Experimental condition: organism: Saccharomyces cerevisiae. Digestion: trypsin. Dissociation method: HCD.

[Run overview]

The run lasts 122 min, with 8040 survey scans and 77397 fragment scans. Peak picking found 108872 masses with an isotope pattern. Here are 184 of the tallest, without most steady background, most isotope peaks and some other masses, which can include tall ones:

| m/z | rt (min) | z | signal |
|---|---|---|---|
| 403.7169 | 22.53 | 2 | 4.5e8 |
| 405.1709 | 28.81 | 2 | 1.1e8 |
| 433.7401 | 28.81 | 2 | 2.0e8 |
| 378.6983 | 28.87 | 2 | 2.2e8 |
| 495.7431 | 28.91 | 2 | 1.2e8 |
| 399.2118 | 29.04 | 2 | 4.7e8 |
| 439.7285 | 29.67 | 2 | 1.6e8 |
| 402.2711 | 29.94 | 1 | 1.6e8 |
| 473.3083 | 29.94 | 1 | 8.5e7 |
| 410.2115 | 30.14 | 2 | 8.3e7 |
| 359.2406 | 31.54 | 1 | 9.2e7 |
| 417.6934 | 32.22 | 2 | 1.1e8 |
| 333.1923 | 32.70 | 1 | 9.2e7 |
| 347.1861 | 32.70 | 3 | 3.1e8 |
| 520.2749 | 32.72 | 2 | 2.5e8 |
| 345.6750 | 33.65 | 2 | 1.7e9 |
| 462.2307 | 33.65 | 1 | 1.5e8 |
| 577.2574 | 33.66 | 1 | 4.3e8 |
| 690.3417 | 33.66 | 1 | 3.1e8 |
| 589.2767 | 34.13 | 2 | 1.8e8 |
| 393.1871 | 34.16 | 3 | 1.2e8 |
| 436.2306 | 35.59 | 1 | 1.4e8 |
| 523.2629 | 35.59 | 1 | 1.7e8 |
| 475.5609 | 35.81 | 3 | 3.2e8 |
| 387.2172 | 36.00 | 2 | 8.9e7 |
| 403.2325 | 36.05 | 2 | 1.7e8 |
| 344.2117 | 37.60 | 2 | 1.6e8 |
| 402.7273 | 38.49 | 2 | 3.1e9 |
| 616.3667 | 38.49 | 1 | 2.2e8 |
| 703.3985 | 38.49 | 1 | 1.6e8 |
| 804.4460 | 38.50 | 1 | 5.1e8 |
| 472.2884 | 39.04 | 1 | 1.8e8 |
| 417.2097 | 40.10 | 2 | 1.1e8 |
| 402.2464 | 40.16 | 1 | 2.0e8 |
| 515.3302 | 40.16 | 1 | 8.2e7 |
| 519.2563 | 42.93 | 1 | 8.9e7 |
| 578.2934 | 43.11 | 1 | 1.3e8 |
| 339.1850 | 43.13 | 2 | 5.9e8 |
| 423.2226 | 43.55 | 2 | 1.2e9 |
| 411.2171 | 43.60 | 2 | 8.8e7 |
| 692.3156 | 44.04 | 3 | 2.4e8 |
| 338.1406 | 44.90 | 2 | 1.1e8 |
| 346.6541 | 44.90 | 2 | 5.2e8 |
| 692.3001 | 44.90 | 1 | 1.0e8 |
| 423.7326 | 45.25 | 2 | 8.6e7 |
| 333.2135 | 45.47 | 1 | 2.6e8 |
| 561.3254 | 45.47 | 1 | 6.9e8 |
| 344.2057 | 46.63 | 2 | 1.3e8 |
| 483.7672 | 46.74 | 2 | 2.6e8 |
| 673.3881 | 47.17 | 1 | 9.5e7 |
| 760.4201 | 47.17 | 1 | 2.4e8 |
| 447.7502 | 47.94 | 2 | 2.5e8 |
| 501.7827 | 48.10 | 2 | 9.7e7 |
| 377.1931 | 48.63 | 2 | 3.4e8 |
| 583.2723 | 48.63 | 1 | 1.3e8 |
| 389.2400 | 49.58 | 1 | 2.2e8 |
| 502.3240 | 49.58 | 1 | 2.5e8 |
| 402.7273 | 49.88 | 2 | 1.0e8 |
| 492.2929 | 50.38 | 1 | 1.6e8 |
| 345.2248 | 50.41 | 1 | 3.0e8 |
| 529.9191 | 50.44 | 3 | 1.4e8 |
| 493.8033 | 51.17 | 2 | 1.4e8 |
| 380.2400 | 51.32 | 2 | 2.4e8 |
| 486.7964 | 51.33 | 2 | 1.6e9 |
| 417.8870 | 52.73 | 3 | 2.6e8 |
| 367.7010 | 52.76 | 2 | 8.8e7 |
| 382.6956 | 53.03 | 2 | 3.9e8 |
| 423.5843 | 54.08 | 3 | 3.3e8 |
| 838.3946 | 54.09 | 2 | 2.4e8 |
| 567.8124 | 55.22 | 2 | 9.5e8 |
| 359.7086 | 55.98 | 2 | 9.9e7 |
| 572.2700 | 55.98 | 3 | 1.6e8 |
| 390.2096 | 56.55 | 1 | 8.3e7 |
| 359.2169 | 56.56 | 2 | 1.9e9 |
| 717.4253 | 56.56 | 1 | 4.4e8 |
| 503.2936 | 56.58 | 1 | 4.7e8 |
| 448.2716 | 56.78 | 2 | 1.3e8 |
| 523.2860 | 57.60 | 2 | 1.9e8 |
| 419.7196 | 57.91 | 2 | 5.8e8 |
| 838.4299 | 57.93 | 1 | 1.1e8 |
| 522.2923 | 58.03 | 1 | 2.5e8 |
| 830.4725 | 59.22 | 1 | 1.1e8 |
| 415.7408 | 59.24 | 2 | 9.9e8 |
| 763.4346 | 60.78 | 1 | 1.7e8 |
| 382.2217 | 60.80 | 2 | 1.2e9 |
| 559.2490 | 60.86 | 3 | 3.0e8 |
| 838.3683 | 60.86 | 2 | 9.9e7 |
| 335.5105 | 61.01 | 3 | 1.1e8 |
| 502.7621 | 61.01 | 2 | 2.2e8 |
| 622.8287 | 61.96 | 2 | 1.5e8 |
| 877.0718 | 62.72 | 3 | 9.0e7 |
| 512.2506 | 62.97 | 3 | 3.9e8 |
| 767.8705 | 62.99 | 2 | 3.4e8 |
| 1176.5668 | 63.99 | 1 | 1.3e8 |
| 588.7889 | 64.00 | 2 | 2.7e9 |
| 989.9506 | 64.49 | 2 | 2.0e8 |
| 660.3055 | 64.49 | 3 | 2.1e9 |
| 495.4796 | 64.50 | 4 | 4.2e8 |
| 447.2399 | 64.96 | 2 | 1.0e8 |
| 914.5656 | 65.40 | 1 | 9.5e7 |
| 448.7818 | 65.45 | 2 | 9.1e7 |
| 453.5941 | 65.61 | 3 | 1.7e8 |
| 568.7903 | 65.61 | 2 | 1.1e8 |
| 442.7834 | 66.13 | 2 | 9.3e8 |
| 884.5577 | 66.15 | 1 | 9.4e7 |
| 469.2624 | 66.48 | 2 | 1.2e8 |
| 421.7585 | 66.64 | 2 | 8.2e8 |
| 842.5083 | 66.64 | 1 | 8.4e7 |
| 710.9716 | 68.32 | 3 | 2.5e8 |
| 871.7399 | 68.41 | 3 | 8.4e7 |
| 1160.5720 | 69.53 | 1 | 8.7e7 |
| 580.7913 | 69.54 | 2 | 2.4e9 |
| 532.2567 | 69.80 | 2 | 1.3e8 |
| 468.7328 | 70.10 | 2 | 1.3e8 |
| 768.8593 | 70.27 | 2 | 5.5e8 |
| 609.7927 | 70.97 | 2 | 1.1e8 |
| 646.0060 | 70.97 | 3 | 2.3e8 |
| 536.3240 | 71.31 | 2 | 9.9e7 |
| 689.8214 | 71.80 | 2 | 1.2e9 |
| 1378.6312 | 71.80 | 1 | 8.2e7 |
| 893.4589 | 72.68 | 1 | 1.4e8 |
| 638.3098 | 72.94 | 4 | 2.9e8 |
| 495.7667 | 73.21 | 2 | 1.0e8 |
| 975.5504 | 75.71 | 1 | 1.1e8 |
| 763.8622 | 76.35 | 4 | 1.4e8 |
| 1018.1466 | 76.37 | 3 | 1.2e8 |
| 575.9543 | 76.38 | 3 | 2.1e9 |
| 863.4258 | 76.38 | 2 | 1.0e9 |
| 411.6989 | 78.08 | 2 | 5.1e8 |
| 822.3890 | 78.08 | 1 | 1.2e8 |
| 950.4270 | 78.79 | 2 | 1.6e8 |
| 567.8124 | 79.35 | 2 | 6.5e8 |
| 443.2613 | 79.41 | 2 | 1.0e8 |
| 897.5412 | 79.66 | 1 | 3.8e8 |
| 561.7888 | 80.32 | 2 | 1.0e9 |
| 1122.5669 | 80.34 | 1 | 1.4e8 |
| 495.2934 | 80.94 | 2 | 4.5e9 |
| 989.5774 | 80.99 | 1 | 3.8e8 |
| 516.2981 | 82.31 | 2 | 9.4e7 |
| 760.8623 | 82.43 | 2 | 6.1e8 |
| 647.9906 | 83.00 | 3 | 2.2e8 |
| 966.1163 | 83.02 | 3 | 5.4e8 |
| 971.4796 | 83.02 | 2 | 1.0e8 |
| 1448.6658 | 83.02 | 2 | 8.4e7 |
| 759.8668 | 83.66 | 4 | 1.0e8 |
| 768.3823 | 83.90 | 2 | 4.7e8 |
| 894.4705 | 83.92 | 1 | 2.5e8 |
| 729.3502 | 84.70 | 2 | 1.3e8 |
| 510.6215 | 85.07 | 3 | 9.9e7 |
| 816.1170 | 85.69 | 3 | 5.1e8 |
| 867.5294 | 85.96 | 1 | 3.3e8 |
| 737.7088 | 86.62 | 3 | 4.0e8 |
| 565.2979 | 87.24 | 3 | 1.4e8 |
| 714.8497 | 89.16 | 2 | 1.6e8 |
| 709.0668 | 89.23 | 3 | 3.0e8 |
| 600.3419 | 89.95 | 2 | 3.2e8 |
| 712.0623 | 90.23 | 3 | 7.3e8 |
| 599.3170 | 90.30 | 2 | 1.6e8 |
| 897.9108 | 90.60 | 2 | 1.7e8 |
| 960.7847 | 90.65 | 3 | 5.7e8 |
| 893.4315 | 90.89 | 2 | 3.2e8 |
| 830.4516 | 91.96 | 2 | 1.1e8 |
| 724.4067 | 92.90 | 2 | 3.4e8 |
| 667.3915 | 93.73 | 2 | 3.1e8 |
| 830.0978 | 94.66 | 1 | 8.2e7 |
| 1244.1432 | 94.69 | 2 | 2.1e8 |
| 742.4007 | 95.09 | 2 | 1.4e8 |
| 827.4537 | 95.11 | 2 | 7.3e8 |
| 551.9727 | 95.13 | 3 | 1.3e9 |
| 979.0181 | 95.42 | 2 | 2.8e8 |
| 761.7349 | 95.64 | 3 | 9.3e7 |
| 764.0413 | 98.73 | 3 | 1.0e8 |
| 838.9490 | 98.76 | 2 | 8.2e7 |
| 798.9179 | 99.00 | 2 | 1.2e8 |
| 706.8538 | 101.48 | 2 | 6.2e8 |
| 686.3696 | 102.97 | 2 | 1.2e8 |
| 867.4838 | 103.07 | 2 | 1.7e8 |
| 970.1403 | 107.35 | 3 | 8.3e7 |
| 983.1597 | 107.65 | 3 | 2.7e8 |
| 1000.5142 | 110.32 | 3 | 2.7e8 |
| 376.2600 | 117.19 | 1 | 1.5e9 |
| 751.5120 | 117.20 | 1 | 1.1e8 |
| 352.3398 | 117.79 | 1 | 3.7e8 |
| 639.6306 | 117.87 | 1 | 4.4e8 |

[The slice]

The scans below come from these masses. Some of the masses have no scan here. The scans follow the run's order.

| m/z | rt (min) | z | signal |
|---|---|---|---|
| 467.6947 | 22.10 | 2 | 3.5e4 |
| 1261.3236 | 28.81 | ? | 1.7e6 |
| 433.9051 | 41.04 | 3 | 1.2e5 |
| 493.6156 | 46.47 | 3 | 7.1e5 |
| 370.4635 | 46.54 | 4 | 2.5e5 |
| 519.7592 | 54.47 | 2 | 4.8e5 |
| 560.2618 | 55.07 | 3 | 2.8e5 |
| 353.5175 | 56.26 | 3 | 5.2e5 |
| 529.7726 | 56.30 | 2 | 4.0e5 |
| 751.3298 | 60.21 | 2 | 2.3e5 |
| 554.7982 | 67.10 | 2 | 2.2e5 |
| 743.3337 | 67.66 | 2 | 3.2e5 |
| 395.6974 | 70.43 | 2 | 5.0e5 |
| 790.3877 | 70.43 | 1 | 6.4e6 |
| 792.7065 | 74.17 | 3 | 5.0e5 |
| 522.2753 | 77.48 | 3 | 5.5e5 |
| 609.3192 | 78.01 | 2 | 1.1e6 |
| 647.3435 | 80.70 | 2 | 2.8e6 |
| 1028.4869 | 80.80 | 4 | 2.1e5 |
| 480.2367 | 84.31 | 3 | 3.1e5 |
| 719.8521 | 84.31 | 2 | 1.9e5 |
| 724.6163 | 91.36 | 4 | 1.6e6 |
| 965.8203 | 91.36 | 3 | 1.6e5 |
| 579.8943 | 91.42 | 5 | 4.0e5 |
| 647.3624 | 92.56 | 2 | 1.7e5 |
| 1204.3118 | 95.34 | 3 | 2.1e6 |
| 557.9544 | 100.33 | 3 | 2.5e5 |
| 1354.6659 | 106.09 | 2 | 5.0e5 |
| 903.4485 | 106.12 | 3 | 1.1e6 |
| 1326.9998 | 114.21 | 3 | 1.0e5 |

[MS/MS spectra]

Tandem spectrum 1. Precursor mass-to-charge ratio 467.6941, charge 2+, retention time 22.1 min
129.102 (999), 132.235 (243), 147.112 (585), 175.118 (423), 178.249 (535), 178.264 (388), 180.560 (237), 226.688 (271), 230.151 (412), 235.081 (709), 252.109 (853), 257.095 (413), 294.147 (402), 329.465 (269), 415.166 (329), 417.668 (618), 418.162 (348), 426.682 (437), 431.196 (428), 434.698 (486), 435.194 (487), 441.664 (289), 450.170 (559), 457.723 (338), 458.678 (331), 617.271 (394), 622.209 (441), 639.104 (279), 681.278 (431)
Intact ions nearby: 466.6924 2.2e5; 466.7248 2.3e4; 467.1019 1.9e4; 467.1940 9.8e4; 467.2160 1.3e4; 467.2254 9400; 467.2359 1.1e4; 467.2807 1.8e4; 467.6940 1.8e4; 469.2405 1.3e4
Potential peptides: none found

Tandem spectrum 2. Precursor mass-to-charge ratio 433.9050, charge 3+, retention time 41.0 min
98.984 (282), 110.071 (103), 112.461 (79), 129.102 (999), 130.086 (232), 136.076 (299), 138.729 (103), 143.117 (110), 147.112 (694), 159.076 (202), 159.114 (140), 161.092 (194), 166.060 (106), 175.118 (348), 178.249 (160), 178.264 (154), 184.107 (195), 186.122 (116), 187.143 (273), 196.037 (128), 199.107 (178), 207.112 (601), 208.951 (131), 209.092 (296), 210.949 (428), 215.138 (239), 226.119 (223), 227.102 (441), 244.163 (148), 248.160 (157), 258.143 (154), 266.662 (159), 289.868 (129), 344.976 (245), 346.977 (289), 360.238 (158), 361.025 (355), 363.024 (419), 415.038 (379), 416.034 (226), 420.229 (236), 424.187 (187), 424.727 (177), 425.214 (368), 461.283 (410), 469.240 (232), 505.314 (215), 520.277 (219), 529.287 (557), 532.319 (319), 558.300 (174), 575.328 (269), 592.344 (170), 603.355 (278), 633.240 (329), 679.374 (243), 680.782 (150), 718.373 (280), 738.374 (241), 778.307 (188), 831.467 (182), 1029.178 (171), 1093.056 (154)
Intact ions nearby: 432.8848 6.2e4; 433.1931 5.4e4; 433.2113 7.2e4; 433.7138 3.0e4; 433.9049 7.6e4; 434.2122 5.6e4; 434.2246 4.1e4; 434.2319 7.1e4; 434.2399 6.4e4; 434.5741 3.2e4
Potential peptides: {"NKPEIDAATGRK": "99%"}
Fragment ions: y1-H2O at 129.102, y1-NH3 at 130.086, y1 at 147.112, b2-NH3 at 226.119, y5++ at 266.662, y3 at 360.238, y4 at 461.283, b4 at 469.240, y10-H2O++ at 520.277, y10++ at 529.287, y5 at 532.319, y6 at 603.355, y8 at 831.467

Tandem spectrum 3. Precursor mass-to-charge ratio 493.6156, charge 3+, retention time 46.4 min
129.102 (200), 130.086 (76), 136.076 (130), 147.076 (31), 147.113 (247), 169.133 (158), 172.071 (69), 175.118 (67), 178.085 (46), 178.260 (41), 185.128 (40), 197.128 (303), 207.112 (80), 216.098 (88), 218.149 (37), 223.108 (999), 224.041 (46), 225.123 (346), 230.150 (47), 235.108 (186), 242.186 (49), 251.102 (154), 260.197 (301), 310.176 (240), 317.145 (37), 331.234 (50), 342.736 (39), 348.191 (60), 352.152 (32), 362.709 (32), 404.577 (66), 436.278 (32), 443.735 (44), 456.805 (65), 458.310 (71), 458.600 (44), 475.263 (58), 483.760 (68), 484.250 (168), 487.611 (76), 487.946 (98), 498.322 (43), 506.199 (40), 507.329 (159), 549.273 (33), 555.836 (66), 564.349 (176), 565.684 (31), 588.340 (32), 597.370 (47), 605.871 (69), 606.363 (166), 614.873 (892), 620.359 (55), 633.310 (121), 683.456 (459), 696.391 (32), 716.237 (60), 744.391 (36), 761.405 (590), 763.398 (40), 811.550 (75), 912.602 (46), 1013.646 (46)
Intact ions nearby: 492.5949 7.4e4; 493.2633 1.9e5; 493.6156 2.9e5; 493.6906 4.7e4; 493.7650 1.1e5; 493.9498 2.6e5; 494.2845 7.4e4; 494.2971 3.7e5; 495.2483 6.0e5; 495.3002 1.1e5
Potential peptides: {"SYTNTTKPKVIAR": "99%"}
Fragment ions: imm(Y) at 136.076, y1 at 175.118, int(IA) at 185.128, int(TN) at 216.098, a2 at 223.108, int(TK) at 230.150, b2 at 251.102, int(TNT) at 317.145, b3 at 352.152, y8++ at 456.805, y4 at 458.310, prec-H2O+++ at 487.611, prec-NH3+++ at 487.946, y9-H2O++ at 498.322, y9++ at 507.329, y10-NH3++ at 555.836, y10++ at 564.349, y11-H2O++ at 605.871, y11-NH3++ at 606.363, y11++ at 614.873, y6 at 683.456, y7 at 811.550, y8 at 912.602, y9 at 1013.646

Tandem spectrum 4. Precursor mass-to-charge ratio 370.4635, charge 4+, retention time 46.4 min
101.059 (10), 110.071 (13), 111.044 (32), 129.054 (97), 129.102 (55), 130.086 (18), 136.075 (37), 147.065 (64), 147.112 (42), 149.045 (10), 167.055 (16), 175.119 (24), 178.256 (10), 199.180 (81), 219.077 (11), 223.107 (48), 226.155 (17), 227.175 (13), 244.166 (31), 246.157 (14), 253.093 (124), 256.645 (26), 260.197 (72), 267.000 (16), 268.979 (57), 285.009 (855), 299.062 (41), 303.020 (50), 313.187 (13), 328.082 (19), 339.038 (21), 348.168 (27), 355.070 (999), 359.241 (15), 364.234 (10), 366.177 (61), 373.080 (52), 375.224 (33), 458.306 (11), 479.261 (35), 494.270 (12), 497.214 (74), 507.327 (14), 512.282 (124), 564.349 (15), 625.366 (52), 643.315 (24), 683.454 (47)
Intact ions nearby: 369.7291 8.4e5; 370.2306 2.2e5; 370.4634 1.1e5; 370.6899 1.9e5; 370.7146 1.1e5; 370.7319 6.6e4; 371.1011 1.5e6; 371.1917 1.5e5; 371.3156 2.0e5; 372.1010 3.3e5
The same neutral mass as scan 3, at another charge and at about the same time. The peaks in common include that scan's y1, y4, y6, y9++ and y10++.
Potential peptides: {"SYTNTTKPKVIAR": "90%"}
Fragment ions: imm(Y) at 136.075, y1 at 175.119, a2 at 223.107, y2 at 246.157, y3 at 359.241, y4 at 458.306, y9++ at 507.327, y10++ at 564.349, y6 at 683.454

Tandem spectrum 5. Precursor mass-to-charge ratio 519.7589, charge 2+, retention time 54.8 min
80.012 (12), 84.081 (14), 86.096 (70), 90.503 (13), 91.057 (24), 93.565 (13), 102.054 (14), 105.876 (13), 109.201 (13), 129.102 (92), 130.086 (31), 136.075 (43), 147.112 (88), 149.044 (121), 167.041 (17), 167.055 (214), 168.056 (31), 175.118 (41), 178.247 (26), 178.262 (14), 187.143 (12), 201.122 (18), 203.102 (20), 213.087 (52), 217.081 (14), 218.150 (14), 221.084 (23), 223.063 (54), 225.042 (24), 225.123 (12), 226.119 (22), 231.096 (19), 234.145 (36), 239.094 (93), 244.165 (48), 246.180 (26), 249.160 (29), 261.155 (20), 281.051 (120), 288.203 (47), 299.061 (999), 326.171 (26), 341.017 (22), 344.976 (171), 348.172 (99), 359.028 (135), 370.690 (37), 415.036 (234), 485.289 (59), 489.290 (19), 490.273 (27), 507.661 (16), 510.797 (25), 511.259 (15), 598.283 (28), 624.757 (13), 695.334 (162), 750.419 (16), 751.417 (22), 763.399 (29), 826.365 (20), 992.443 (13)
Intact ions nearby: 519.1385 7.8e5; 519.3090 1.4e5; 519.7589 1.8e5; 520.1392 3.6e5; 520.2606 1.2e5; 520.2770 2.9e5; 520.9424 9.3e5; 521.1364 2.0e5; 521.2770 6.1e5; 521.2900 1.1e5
Potential peptides: {"ETLPSSYNK": "99%"}
Fragment ions: imm(K-NH3) at 84.081, imm(L/I) at 86.096, a1 at 102.054, y1-H2O at 129.102, y1-NH3 at 130.086, imm(Y) at 136.075, y1 at 147.112, a2 at 203.102, b2-H2O at 213.087, b2 at 231.096, y2 at 261.155, b3-H2O at 326.171, y6++ at 348.172, y5 at 598.283, y6 at 695.334

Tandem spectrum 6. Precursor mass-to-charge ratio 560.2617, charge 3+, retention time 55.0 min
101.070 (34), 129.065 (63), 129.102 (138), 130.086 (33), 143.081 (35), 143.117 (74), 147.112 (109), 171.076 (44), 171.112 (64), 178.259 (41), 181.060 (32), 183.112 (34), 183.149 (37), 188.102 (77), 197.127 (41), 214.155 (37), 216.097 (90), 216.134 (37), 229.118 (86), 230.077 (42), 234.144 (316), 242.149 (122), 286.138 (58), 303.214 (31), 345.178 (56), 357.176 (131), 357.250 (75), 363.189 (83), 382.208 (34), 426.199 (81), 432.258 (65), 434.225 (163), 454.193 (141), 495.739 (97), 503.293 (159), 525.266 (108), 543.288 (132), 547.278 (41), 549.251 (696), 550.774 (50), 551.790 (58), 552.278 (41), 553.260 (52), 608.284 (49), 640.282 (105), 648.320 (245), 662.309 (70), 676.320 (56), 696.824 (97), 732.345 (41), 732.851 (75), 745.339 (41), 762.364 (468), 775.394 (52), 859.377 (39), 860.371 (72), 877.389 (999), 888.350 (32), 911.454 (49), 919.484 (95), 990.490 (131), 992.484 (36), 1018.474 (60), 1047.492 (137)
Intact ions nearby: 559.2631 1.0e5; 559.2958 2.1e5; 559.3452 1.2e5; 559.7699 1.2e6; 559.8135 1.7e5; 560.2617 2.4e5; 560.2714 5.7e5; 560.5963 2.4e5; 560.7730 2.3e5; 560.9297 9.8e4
Potential peptides: {"NTALNM(ox)ENLDDERK": "90%"}
Fragment ions: y1-H2O at 129.102, y1-NH3 at 130.086, y1 at 147.112, a2 at 188.102, b2 at 216.097, y2 at 303.214, b4-H2O at 382.208, y3 at 432.258, y4 at 547.278, y10-CH4SO++ at 608.284, y10++ at 640.282, y5 at 662.309, y11++ at 696.824, y12++ at 732.345, y6 at 775.394, y8 at 1018.474
Likely co-fragmented peptide: AGLDNVDAESK (2+), giving b2 at 129.065, y2 at 234.144, b3 at 242.149, b4 at 357.176, y3 at 363.189, y4 at 434.225, y5 at 549.251, y6 at 648.320, y7 at 762.364, y8 at 877.389, y10 at 1047.492

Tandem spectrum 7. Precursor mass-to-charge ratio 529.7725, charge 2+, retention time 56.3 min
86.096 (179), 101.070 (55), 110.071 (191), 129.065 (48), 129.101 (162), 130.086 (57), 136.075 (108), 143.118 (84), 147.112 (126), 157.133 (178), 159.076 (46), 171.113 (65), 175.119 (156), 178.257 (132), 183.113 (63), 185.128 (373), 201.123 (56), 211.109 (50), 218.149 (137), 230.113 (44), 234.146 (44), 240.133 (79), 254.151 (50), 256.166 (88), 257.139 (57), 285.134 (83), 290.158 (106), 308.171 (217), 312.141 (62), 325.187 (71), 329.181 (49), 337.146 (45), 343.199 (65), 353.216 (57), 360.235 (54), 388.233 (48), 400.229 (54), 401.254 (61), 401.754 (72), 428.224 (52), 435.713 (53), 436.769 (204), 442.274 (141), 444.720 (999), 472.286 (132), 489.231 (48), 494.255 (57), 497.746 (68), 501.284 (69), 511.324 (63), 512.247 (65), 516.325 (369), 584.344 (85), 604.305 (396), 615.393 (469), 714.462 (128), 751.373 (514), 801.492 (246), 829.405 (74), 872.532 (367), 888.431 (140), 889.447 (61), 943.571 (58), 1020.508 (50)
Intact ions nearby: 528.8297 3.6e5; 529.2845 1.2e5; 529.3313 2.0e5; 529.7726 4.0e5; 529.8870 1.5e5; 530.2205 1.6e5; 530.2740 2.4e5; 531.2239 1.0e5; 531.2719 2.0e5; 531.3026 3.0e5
Potential peptides: {"AVHFSEGGVR": "99%"}
Fragment ions: imm(H) at 110.071, a2 at 143.118, b2 at 171.113, y1 at 175.119, b3-H2O at 290.158, b3 at 308.171, y4 at 388.233, y8-H2O++ at 435.713, y8++ at 444.720, y9++ at 494.255, y6 at 604.305, y7 at 751.373, y8 at 888.431

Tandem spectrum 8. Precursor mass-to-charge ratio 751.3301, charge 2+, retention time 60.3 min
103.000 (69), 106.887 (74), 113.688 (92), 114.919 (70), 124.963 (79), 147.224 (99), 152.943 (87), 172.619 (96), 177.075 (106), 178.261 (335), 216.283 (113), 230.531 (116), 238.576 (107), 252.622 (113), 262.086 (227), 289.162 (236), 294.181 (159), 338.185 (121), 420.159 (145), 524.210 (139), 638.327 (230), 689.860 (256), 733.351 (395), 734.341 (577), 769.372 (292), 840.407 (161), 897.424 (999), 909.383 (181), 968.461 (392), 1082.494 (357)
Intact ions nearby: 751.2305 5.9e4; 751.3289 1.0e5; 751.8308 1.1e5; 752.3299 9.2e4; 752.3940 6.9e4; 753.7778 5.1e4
Potential peptides: {"SANM(ox)NAGAMNSVYR": "99%"}
Fragment ions: int(NM(ox)) at 262.086, y2 at 338.185, b4 at 420.159, y5 at 638.327, y6 at 769.372, y7 at 840.407, y8 at 897.424, y9 at 968.461, y10 at 1082.494

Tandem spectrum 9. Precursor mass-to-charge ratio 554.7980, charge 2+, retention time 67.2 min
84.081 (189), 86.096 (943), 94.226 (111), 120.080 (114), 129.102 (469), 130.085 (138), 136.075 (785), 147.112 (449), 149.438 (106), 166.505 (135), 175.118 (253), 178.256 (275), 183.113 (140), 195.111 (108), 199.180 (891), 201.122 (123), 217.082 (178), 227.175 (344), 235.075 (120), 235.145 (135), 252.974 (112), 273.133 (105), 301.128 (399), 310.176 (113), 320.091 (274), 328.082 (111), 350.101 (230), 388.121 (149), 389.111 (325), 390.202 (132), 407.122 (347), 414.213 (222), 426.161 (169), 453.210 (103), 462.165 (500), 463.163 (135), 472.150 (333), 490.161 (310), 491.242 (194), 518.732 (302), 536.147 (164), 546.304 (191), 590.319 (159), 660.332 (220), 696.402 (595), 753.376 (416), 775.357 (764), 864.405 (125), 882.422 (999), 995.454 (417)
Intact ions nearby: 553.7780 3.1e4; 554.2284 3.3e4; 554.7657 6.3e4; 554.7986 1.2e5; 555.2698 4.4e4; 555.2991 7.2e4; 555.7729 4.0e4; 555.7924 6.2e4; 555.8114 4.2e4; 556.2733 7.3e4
Potential peptides: {"LIEYVTNEK": "99%"}
Fragment ions: imm(K-NH3) at 84.081, imm(L/I) at 86.096, y1-H2O at 129.102, y1-NH3 at 130.085, imm(Y) at 136.075, y1 at 147.112, a2 at 199.180, b2 at 227.175, y3 at 390.202, y4 at 491.242, y5 at 590.319, y6 at 753.376, y7-H2O at 864.405, y7 at 882.422

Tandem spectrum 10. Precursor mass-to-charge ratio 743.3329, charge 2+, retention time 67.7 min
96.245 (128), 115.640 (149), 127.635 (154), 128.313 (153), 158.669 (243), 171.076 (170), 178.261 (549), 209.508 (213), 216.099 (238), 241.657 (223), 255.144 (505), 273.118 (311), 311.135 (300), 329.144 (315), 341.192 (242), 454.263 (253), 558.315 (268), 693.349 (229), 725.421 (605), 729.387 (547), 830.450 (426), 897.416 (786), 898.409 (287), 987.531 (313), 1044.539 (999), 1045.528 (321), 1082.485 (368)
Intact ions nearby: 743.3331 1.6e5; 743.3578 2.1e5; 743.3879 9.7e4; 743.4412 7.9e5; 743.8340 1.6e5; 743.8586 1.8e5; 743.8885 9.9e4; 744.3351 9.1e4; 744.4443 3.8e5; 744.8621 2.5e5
Potential peptides: {"SANMNAGAMNSVYR": "60%"}
Fragment ions: b3 at 273.118, y8 at 897.416, y10 at 1082.485

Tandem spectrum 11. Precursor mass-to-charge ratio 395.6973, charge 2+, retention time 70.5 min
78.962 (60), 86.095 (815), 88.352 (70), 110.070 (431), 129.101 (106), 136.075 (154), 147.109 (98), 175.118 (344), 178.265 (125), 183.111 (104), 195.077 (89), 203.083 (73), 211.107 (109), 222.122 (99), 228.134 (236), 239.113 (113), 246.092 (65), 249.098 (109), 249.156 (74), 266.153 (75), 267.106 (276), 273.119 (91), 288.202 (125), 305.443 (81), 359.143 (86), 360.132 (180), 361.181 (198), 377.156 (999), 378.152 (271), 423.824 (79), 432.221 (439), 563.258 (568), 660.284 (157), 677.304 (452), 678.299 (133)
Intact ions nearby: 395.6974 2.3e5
Potential peptides: {"INMAADR": "99%"}
Fragment ions: imm(L/I) at 86.095, y1 at 175.118, int(MA) at 203.083, b2-NH3 at 211.107, b2 at 228.134, int(NM) at 246.092, y2-NH3 at 273.119, y3 at 361.181, y4 at 432.221, y5 at 563.258, y6-NH3 at 660.284, y6 at 677.304

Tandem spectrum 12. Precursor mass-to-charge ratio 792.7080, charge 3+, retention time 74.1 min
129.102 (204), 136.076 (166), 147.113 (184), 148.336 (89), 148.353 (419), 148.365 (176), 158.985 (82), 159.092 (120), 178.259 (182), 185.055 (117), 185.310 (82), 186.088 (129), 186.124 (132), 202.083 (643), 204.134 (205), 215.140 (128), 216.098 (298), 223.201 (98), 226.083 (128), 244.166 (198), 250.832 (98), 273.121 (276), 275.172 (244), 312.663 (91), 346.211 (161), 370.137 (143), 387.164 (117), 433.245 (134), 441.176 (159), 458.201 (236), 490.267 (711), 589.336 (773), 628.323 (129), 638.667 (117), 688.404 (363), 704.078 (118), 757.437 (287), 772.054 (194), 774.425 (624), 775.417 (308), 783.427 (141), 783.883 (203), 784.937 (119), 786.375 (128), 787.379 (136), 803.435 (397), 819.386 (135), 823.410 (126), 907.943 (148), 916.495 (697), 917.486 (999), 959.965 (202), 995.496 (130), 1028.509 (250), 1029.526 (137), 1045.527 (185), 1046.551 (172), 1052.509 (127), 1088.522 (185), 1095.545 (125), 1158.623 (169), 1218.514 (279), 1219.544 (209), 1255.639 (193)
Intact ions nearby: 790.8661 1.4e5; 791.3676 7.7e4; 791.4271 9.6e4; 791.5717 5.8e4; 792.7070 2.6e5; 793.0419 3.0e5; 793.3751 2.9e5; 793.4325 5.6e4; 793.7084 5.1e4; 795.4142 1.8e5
Potential peptides: {"SNANASWKDDELQNDVVGSAAGK": "99%"}
Fragment ions: y1-H2O at 129.102, y1 at 147.113, imm(W) at 159.092, b2-NH3 at 185.055, int(NA) at 186.088, y2-H2O at 186.124, b2 at 202.083, y2 at 204.134, int(GSA) at 216.098, b3 at 273.121, y3 at 275.172, y4 at 346.211, b4-NH3 at 370.137, b4 at 387.164, y5 at 433.245, b5-NH3 at 441.176, b5 at 458.201, y6 at 490.267, y7 at 589.336, y8 at 688.404, y9 at 803.435, y16++ at 823.410, y17-NH3++ at 907.943, y10 at 917.486, y18++ at 959.965, y19++ at 995.496, y11-NH3 at 1028.509, y11 at 1045.527, y20++ at 1052.509, y12 at 1158.623, b11 at 1218.514

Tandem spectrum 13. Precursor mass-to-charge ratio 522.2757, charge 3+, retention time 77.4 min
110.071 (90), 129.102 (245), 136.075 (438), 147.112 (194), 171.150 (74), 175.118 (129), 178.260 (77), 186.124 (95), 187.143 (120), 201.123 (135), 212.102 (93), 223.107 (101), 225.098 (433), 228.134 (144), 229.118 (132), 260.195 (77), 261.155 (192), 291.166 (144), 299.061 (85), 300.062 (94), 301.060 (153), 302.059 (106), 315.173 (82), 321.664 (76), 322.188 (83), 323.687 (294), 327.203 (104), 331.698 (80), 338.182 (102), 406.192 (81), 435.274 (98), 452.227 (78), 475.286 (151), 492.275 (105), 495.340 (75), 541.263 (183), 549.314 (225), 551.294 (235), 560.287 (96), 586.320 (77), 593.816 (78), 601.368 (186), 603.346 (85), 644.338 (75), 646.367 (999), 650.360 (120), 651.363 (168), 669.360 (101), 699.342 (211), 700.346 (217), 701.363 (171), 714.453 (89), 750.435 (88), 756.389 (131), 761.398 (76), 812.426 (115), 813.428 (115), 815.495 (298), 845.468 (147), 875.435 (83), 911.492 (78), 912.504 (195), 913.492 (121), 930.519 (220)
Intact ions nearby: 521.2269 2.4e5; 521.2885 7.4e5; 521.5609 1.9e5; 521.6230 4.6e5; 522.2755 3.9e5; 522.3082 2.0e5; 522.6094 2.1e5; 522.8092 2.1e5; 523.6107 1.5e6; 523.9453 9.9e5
Potential peptides: {"YSKPTLNDPNLFR": "99%"}
Fragment ions: imm(Y) at 136.075, y1 at 175.118, a2 at 223.107, y5-NH3++ at 315.173, y2 at 322.188, y5++ at 323.687, int(KPT) at 327.203, y3 at 435.274, int(PTLND) at 541.263, y4 at 549.314, y10++ at 593.816, y5 at 646.367, y6 at 761.398, y7 at 875.435

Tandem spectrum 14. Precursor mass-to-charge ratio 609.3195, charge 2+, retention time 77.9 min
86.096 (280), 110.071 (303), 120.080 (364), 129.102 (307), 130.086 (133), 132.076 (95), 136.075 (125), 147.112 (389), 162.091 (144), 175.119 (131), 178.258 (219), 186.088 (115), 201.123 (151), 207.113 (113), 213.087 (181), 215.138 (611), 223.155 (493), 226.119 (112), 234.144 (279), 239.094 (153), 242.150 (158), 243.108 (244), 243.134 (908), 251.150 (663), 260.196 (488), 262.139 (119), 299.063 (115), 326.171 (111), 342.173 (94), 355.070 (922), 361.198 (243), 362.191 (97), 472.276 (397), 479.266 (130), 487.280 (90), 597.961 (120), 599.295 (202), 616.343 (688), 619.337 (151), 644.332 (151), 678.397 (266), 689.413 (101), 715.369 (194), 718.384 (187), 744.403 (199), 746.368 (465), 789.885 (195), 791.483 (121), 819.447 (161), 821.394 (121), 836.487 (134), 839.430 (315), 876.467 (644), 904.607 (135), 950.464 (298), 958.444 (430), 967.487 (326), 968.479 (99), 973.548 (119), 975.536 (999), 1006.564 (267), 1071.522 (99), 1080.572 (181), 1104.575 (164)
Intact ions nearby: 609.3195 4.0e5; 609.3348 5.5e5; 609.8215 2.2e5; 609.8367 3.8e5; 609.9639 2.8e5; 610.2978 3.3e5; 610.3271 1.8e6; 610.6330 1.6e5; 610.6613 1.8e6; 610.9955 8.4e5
Potential peptides: {"HLQGYFPDIK": "99%"}
Fragment ions: imm(L/I) at 86.096, imm(H) at 110.071, imm(F) at 120.080, y1-H2O at 129.102, y1-NH3 at 130.086, imm(Y) at 136.075, y1 at 147.112, a2 at 223.155, b2 at 251.150, y2 at 260.196, int(PDI) at 326.171, b3-H2O at 361.198, y4 at 472.276, b5 at 599.295, y5 at 619.337, b6 at 746.368, y7 at 839.430, y8-NH3 at 950.464, b8 at 958.444, y8 at 967.487, b9 at 1071.522, y9 at 1080.572

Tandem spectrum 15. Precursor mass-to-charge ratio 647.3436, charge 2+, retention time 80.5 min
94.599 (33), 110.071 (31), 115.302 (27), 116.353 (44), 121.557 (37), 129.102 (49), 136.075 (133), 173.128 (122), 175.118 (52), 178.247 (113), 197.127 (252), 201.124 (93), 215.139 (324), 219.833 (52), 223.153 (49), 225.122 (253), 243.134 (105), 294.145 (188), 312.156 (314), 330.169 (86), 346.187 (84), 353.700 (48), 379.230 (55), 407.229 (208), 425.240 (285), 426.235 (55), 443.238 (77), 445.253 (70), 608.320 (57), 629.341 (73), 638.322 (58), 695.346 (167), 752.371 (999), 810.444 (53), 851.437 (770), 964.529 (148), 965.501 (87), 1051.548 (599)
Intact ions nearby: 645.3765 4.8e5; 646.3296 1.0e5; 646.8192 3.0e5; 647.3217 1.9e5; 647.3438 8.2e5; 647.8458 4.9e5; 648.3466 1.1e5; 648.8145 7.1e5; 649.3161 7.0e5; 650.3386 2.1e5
Potential peptides: {"VPLESEPVNPGR": "85%"}
Fragment ions: y1 at 175.118, b2 at 197.127, y4 at 443.238, prec-H2O++ at 638.322, b7 at 752.371, b8 at 851.437, b9 at 965.501

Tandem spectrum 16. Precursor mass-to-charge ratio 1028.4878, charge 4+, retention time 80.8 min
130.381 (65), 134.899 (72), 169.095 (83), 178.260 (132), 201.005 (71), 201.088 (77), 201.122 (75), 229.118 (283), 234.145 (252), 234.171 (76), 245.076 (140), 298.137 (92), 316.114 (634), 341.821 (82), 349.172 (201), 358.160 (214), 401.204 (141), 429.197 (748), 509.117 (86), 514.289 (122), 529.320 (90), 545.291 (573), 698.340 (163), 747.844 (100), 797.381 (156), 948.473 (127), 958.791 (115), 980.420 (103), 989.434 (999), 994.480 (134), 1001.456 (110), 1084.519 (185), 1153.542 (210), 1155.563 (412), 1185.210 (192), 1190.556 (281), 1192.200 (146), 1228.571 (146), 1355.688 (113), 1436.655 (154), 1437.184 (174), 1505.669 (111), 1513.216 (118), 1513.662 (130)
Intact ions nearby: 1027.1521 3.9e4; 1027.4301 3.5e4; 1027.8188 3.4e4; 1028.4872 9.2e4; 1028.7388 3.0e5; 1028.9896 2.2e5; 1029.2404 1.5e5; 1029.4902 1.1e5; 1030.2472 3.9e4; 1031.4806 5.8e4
Potential peptides: {"IDEALPAESELAPSRN(deam)GSVSEANSDTNSIASTVHDPVDSK": "60%", "IDEALPAESELAPSRNGSVSEANSDTN(deam)SIASTVHDPVDSK": "15%", "IDEALPAESELAPSRNGSVSEAN(deam)SDTNSIASTVHDPVDSK": "10%"}
Fragment ions under the best match: int(PA) at 169.095, int(EA) at 201.088, a2 at 201.122, b2 at 229.118, y2 at 234.145, int(DE) at 245.076, int(PAE) at 298.137, int(DEA) at 316.114, y3 at 349.172, b3 at 358.160, a4 at 401.204, b4 at 429.197, y5 at 545.291, y7 at 797.381, y10 at 1084.519, y11 at 1155.563, y35+++ at 1190.556, y13 at 1355.688, y28++ at 1436.655

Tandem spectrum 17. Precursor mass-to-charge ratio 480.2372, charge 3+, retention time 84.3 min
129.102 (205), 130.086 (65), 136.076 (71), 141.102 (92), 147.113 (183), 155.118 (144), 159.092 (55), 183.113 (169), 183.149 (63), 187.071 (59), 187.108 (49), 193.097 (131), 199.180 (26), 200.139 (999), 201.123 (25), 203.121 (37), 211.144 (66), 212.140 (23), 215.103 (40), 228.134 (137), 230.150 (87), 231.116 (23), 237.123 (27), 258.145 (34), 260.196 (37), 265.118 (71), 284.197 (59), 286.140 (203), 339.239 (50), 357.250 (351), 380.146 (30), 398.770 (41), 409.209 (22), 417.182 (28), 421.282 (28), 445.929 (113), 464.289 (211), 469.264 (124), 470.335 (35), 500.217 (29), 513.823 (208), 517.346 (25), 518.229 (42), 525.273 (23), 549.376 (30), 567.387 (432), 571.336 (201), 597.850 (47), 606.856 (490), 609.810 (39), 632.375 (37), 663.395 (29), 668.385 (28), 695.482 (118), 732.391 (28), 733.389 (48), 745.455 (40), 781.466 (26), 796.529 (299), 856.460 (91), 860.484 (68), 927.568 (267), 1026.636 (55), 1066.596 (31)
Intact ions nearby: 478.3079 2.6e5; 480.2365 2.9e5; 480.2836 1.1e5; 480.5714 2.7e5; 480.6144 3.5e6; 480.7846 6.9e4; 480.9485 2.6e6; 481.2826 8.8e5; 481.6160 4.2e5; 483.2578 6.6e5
Potential peptides: {"GYDGWDLDTLRK": "99%"}
Fragment ions: y1-H2O at 129.102, y1-NH3 at 130.086, imm(Y) at 136.076, y1 at 147.113, imm(W) at 159.092, a2 at 193.097, y3-NH3++ at 200.139, y4 at 517.346, y10++ at 609.810, y5 at 632.375, y6 at 745.455, y7 at 860.484
Likely co-fragmented peptide: NIADVMTKPLPIK (3+), giving b2 at 228.134, y2 at 260.196, y3 at 357.250, y4 at 470.335, y5 at 567.387, y6 at 695.482, y7 at 796.529, y8 at 927.568, y9 at 1026.636

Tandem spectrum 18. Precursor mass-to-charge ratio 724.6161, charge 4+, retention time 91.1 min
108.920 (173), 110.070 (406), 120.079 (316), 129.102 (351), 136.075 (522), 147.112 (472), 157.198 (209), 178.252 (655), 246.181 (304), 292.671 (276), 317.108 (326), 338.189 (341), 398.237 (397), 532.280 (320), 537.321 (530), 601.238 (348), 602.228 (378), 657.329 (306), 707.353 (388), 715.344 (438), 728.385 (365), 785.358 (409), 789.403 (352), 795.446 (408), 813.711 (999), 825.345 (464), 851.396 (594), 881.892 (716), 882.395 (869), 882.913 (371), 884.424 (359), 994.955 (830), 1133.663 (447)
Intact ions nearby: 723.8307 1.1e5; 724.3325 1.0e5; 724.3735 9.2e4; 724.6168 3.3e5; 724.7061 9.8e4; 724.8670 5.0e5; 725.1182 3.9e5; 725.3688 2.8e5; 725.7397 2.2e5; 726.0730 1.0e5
Potential peptides: {"SNDFHIAGESYAGHYIPQIAHEIVVK": "90%"}
Fragment ions: imm(H) at 110.070, imm(F) at 120.079, y1-H2O at 129.102, imm(Y) at 136.075, y1 at 147.112, y2 at 246.181, b3 at 317.108, y7++ at 398.237, b5 at 601.238, b7 at 785.358, b15++ at 825.345, b16++ at 881.892, b16++ iso1 at 882.395, y10 at 1133.663

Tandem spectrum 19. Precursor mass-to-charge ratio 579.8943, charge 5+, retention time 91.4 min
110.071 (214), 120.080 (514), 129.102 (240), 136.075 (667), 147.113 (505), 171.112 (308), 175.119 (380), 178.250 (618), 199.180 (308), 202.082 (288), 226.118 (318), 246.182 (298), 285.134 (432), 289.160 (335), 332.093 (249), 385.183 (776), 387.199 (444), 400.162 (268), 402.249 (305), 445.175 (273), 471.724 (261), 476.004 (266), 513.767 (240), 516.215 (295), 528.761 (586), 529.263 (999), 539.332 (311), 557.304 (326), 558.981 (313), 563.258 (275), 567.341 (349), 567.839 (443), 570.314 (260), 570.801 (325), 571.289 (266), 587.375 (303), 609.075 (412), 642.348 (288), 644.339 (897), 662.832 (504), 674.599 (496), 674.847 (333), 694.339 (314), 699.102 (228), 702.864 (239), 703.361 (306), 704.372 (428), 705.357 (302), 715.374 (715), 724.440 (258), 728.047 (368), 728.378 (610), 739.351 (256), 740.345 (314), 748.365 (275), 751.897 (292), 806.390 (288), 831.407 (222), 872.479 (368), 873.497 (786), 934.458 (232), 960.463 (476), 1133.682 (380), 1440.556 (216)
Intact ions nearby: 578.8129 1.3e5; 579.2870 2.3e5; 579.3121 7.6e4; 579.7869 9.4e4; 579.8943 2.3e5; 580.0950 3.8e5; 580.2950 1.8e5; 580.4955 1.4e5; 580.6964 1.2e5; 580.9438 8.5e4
Same neutral mass as scan 18, in a different charge state and at about the same time. Recurring here: that scan's y1, y2 and y10.
Potential peptides: {"SNDFHIAGESYAGHYIPQIAHEIVVK": "90%"}
Fragment ions: imm(H) at 110.071, imm(F) at 120.080, y1-H2O at 129.102, imm(Y) at 136.075, y1 at 147.113, b2 at 202.082, y2 at 246.182, int(DFH) at 400.162, y15+++ at 558.981, y10++ at 567.341, y10++ iso1 at 567.839, y5 at 587.375, y17+++ at 642.348, y19+++ at 704.372, y6 at 724.440, y20+++ at 728.047, y20+++ iso1 at 728.378, y10 at 1133.682

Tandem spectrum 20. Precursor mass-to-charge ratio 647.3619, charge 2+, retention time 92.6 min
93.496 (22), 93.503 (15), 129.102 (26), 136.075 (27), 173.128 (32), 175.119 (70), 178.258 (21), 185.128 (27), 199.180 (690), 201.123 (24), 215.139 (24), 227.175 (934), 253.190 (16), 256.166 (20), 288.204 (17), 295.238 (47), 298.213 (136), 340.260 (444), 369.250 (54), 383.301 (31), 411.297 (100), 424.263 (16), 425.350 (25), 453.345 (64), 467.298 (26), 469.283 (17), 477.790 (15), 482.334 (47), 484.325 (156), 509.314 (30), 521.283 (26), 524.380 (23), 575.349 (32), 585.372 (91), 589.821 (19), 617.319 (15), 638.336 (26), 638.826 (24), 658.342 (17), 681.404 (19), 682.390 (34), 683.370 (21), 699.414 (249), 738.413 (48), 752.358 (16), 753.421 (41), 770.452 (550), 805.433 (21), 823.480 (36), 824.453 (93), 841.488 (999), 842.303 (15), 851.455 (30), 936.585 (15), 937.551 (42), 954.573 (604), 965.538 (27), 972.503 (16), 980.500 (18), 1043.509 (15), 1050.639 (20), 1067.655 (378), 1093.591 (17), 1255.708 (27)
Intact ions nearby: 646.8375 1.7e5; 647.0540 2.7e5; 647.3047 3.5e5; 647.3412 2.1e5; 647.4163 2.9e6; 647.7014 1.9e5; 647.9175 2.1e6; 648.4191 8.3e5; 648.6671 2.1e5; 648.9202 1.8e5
Potential peptides: {"SLQNLYSISLR": "90%"}
Fragment ions: imm(Y) at 136.075, a2 at 173.128, y1 at 175.119, b2 at 201.123, y2 at 288.204, y5 at 575.349, y6 at 738.413, y8 at 965.538, y9 at 1093.591

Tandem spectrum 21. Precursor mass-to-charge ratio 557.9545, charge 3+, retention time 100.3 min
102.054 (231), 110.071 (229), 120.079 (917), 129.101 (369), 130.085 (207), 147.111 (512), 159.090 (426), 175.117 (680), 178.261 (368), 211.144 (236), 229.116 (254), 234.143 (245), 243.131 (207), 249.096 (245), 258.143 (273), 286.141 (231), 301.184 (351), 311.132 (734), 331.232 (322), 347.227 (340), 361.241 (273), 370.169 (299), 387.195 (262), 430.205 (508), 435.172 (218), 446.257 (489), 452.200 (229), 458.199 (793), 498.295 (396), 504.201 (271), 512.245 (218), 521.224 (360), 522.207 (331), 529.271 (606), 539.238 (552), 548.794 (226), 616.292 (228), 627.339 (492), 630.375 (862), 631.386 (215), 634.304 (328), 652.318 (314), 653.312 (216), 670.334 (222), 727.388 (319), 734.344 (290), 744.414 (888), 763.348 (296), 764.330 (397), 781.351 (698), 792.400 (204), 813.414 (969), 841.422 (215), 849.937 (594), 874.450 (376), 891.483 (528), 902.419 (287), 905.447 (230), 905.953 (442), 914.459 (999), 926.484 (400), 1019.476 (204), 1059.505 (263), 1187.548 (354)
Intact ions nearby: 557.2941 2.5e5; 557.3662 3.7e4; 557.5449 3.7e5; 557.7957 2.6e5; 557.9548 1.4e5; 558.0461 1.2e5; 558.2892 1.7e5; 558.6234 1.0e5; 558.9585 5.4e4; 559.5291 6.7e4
Potential peptides: {"QHWSIEFNALDALK": "99%"}
Fragment ions: imm(E) at 102.054, imm(H) at 110.071, imm(F) at 120.079, y1-H2O at 129.101, y1-NH3 at 130.085, y1 at 147.111, imm(W) at 159.090, b2-NH3 at 249.096, y3 at 331.232, b3-NH3 at 435.172, y4 at 446.257, b3 at 452.200, b4-H2O at 521.224, b4-NH3 at 522.207, b4 at 539.238, y6 at 630.375, b5-H2O at 634.304, b5 at 652.318, y7-NH3 at 727.388, y7 at 744.414, b6-H2O at 763.348, b6-NH3 at 764.330, b6 at 781.351, y8-NH3 at 874.450, y8 at 891.483

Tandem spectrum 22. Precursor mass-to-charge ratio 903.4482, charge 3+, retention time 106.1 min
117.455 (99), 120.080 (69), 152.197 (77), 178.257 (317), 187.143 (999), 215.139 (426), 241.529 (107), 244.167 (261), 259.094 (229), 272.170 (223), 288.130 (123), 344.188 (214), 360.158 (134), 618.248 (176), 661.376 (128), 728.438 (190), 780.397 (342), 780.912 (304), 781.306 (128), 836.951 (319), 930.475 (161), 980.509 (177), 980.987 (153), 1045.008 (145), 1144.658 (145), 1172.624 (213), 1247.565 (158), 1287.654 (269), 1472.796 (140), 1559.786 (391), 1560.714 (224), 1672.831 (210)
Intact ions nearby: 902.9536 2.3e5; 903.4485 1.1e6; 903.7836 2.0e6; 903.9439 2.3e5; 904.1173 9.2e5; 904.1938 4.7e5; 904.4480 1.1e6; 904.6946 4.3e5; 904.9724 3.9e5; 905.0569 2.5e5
Potential peptides: {"TIEEFETWLSNADTETLKLENPK": "90%"}
Fragment ions: imm(F) at 120.080, a2 at 187.143, b2 at 215.139, y2 at 244.167, int(EE) at 259.094, b3 at 344.188, y6 at 728.438, y14++ at 780.397, y15++ at 836.951, y17++ at 980.509, y18++ at 1045.008, y11 at 1287.654, y14 at 1559.786

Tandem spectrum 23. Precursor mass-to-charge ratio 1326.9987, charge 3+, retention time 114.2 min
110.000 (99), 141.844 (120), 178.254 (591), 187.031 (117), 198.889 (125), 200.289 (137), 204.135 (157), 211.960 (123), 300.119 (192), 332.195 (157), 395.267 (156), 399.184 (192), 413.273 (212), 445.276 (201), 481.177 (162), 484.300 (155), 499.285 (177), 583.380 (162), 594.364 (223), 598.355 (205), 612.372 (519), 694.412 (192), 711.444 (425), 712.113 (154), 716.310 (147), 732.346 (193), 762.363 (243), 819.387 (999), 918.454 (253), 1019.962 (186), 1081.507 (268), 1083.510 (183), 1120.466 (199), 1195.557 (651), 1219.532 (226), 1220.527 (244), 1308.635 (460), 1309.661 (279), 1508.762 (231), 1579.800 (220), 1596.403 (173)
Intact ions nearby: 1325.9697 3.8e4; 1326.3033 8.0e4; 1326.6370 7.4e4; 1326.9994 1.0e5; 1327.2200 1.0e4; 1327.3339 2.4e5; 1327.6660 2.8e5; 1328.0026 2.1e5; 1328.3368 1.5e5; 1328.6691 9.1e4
Potential peptides: {"VAQSLIVPTNTGNMYTASVYAAFASLLNYVGSDDLQGK": "90%"}
Fragment ions: y2 at 204.135, y3 at 332.195, int(SLIV) at 413.273, y4 at 445.276, b5 at 499.285, b6-H2O at 594.364, b6 at 612.372, b7-NH3 at 694.412, b7 at 711.444, y7 at 762.363, y8 at 819.387, y9 at 918.454, y10 at 1081.507, y11 at 1195.557, y12 at 1308.635, y14 at 1508.762, y15 at 1579.800

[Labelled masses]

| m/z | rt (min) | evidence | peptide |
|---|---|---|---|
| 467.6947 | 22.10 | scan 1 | no label |
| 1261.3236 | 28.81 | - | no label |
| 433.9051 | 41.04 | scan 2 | NKPEIDAATGRK |
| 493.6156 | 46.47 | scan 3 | SYTNTTKPKVIAR |
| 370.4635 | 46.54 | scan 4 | SYTNTTKPKVIAR |
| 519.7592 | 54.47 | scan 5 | ETLPSSYNK |
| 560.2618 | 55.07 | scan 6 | NTALNM(ox)ENLDDERK |
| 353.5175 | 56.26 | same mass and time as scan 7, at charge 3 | AVHFSEGGVR |
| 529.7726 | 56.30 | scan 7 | AVHFSEGGVR |
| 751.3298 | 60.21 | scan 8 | SANM(ox)NAGAMNSVYR |
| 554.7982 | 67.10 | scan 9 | LIEYVTNEK |
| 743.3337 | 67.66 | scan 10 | SANMNAGAMNSVYR (uncertain) |
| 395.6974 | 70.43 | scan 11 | INMAADR |
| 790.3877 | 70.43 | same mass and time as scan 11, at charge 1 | INMAADR |
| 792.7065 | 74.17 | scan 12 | SNANASWKDDELQNDVVGSAAGK |
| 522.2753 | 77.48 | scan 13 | YSKPTLNDPNLFR |
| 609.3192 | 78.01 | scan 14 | HLQGYFPDIK |
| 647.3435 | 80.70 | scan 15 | VPLESEPVNPGR |
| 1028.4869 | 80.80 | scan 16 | IDEALPAESELAPSRN(deam)GSVSEANSDTNSIASTVHDPVDSK (uncertain) |
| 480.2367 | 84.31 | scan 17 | GYDGWDLDTLRK |
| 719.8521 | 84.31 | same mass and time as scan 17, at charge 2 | GYDGWDLDTLRK |
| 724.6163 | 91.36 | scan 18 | SNDFHIAGESYAGHYIPQIAHEIVVK |
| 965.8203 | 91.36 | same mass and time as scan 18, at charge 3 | SNDFHIAGESYAGHYIPQIAHEIVVK |
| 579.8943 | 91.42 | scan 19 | SNDFHIAGESYAGHYIPQIAHEIVVK |
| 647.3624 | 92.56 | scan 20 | SLQNLYSISLR |
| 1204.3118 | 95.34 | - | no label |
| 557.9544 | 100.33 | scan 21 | QHWSIEFNALDALK |
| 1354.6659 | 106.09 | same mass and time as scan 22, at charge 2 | TIEEFETWLSNADTETLKLENPK |
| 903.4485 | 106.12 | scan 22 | TIEEFETWLSNADTETLKLENPK |
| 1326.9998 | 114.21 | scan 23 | VAQSLIVPTNTGNMYTASVYAAFASLLNYVGSDDLQGK |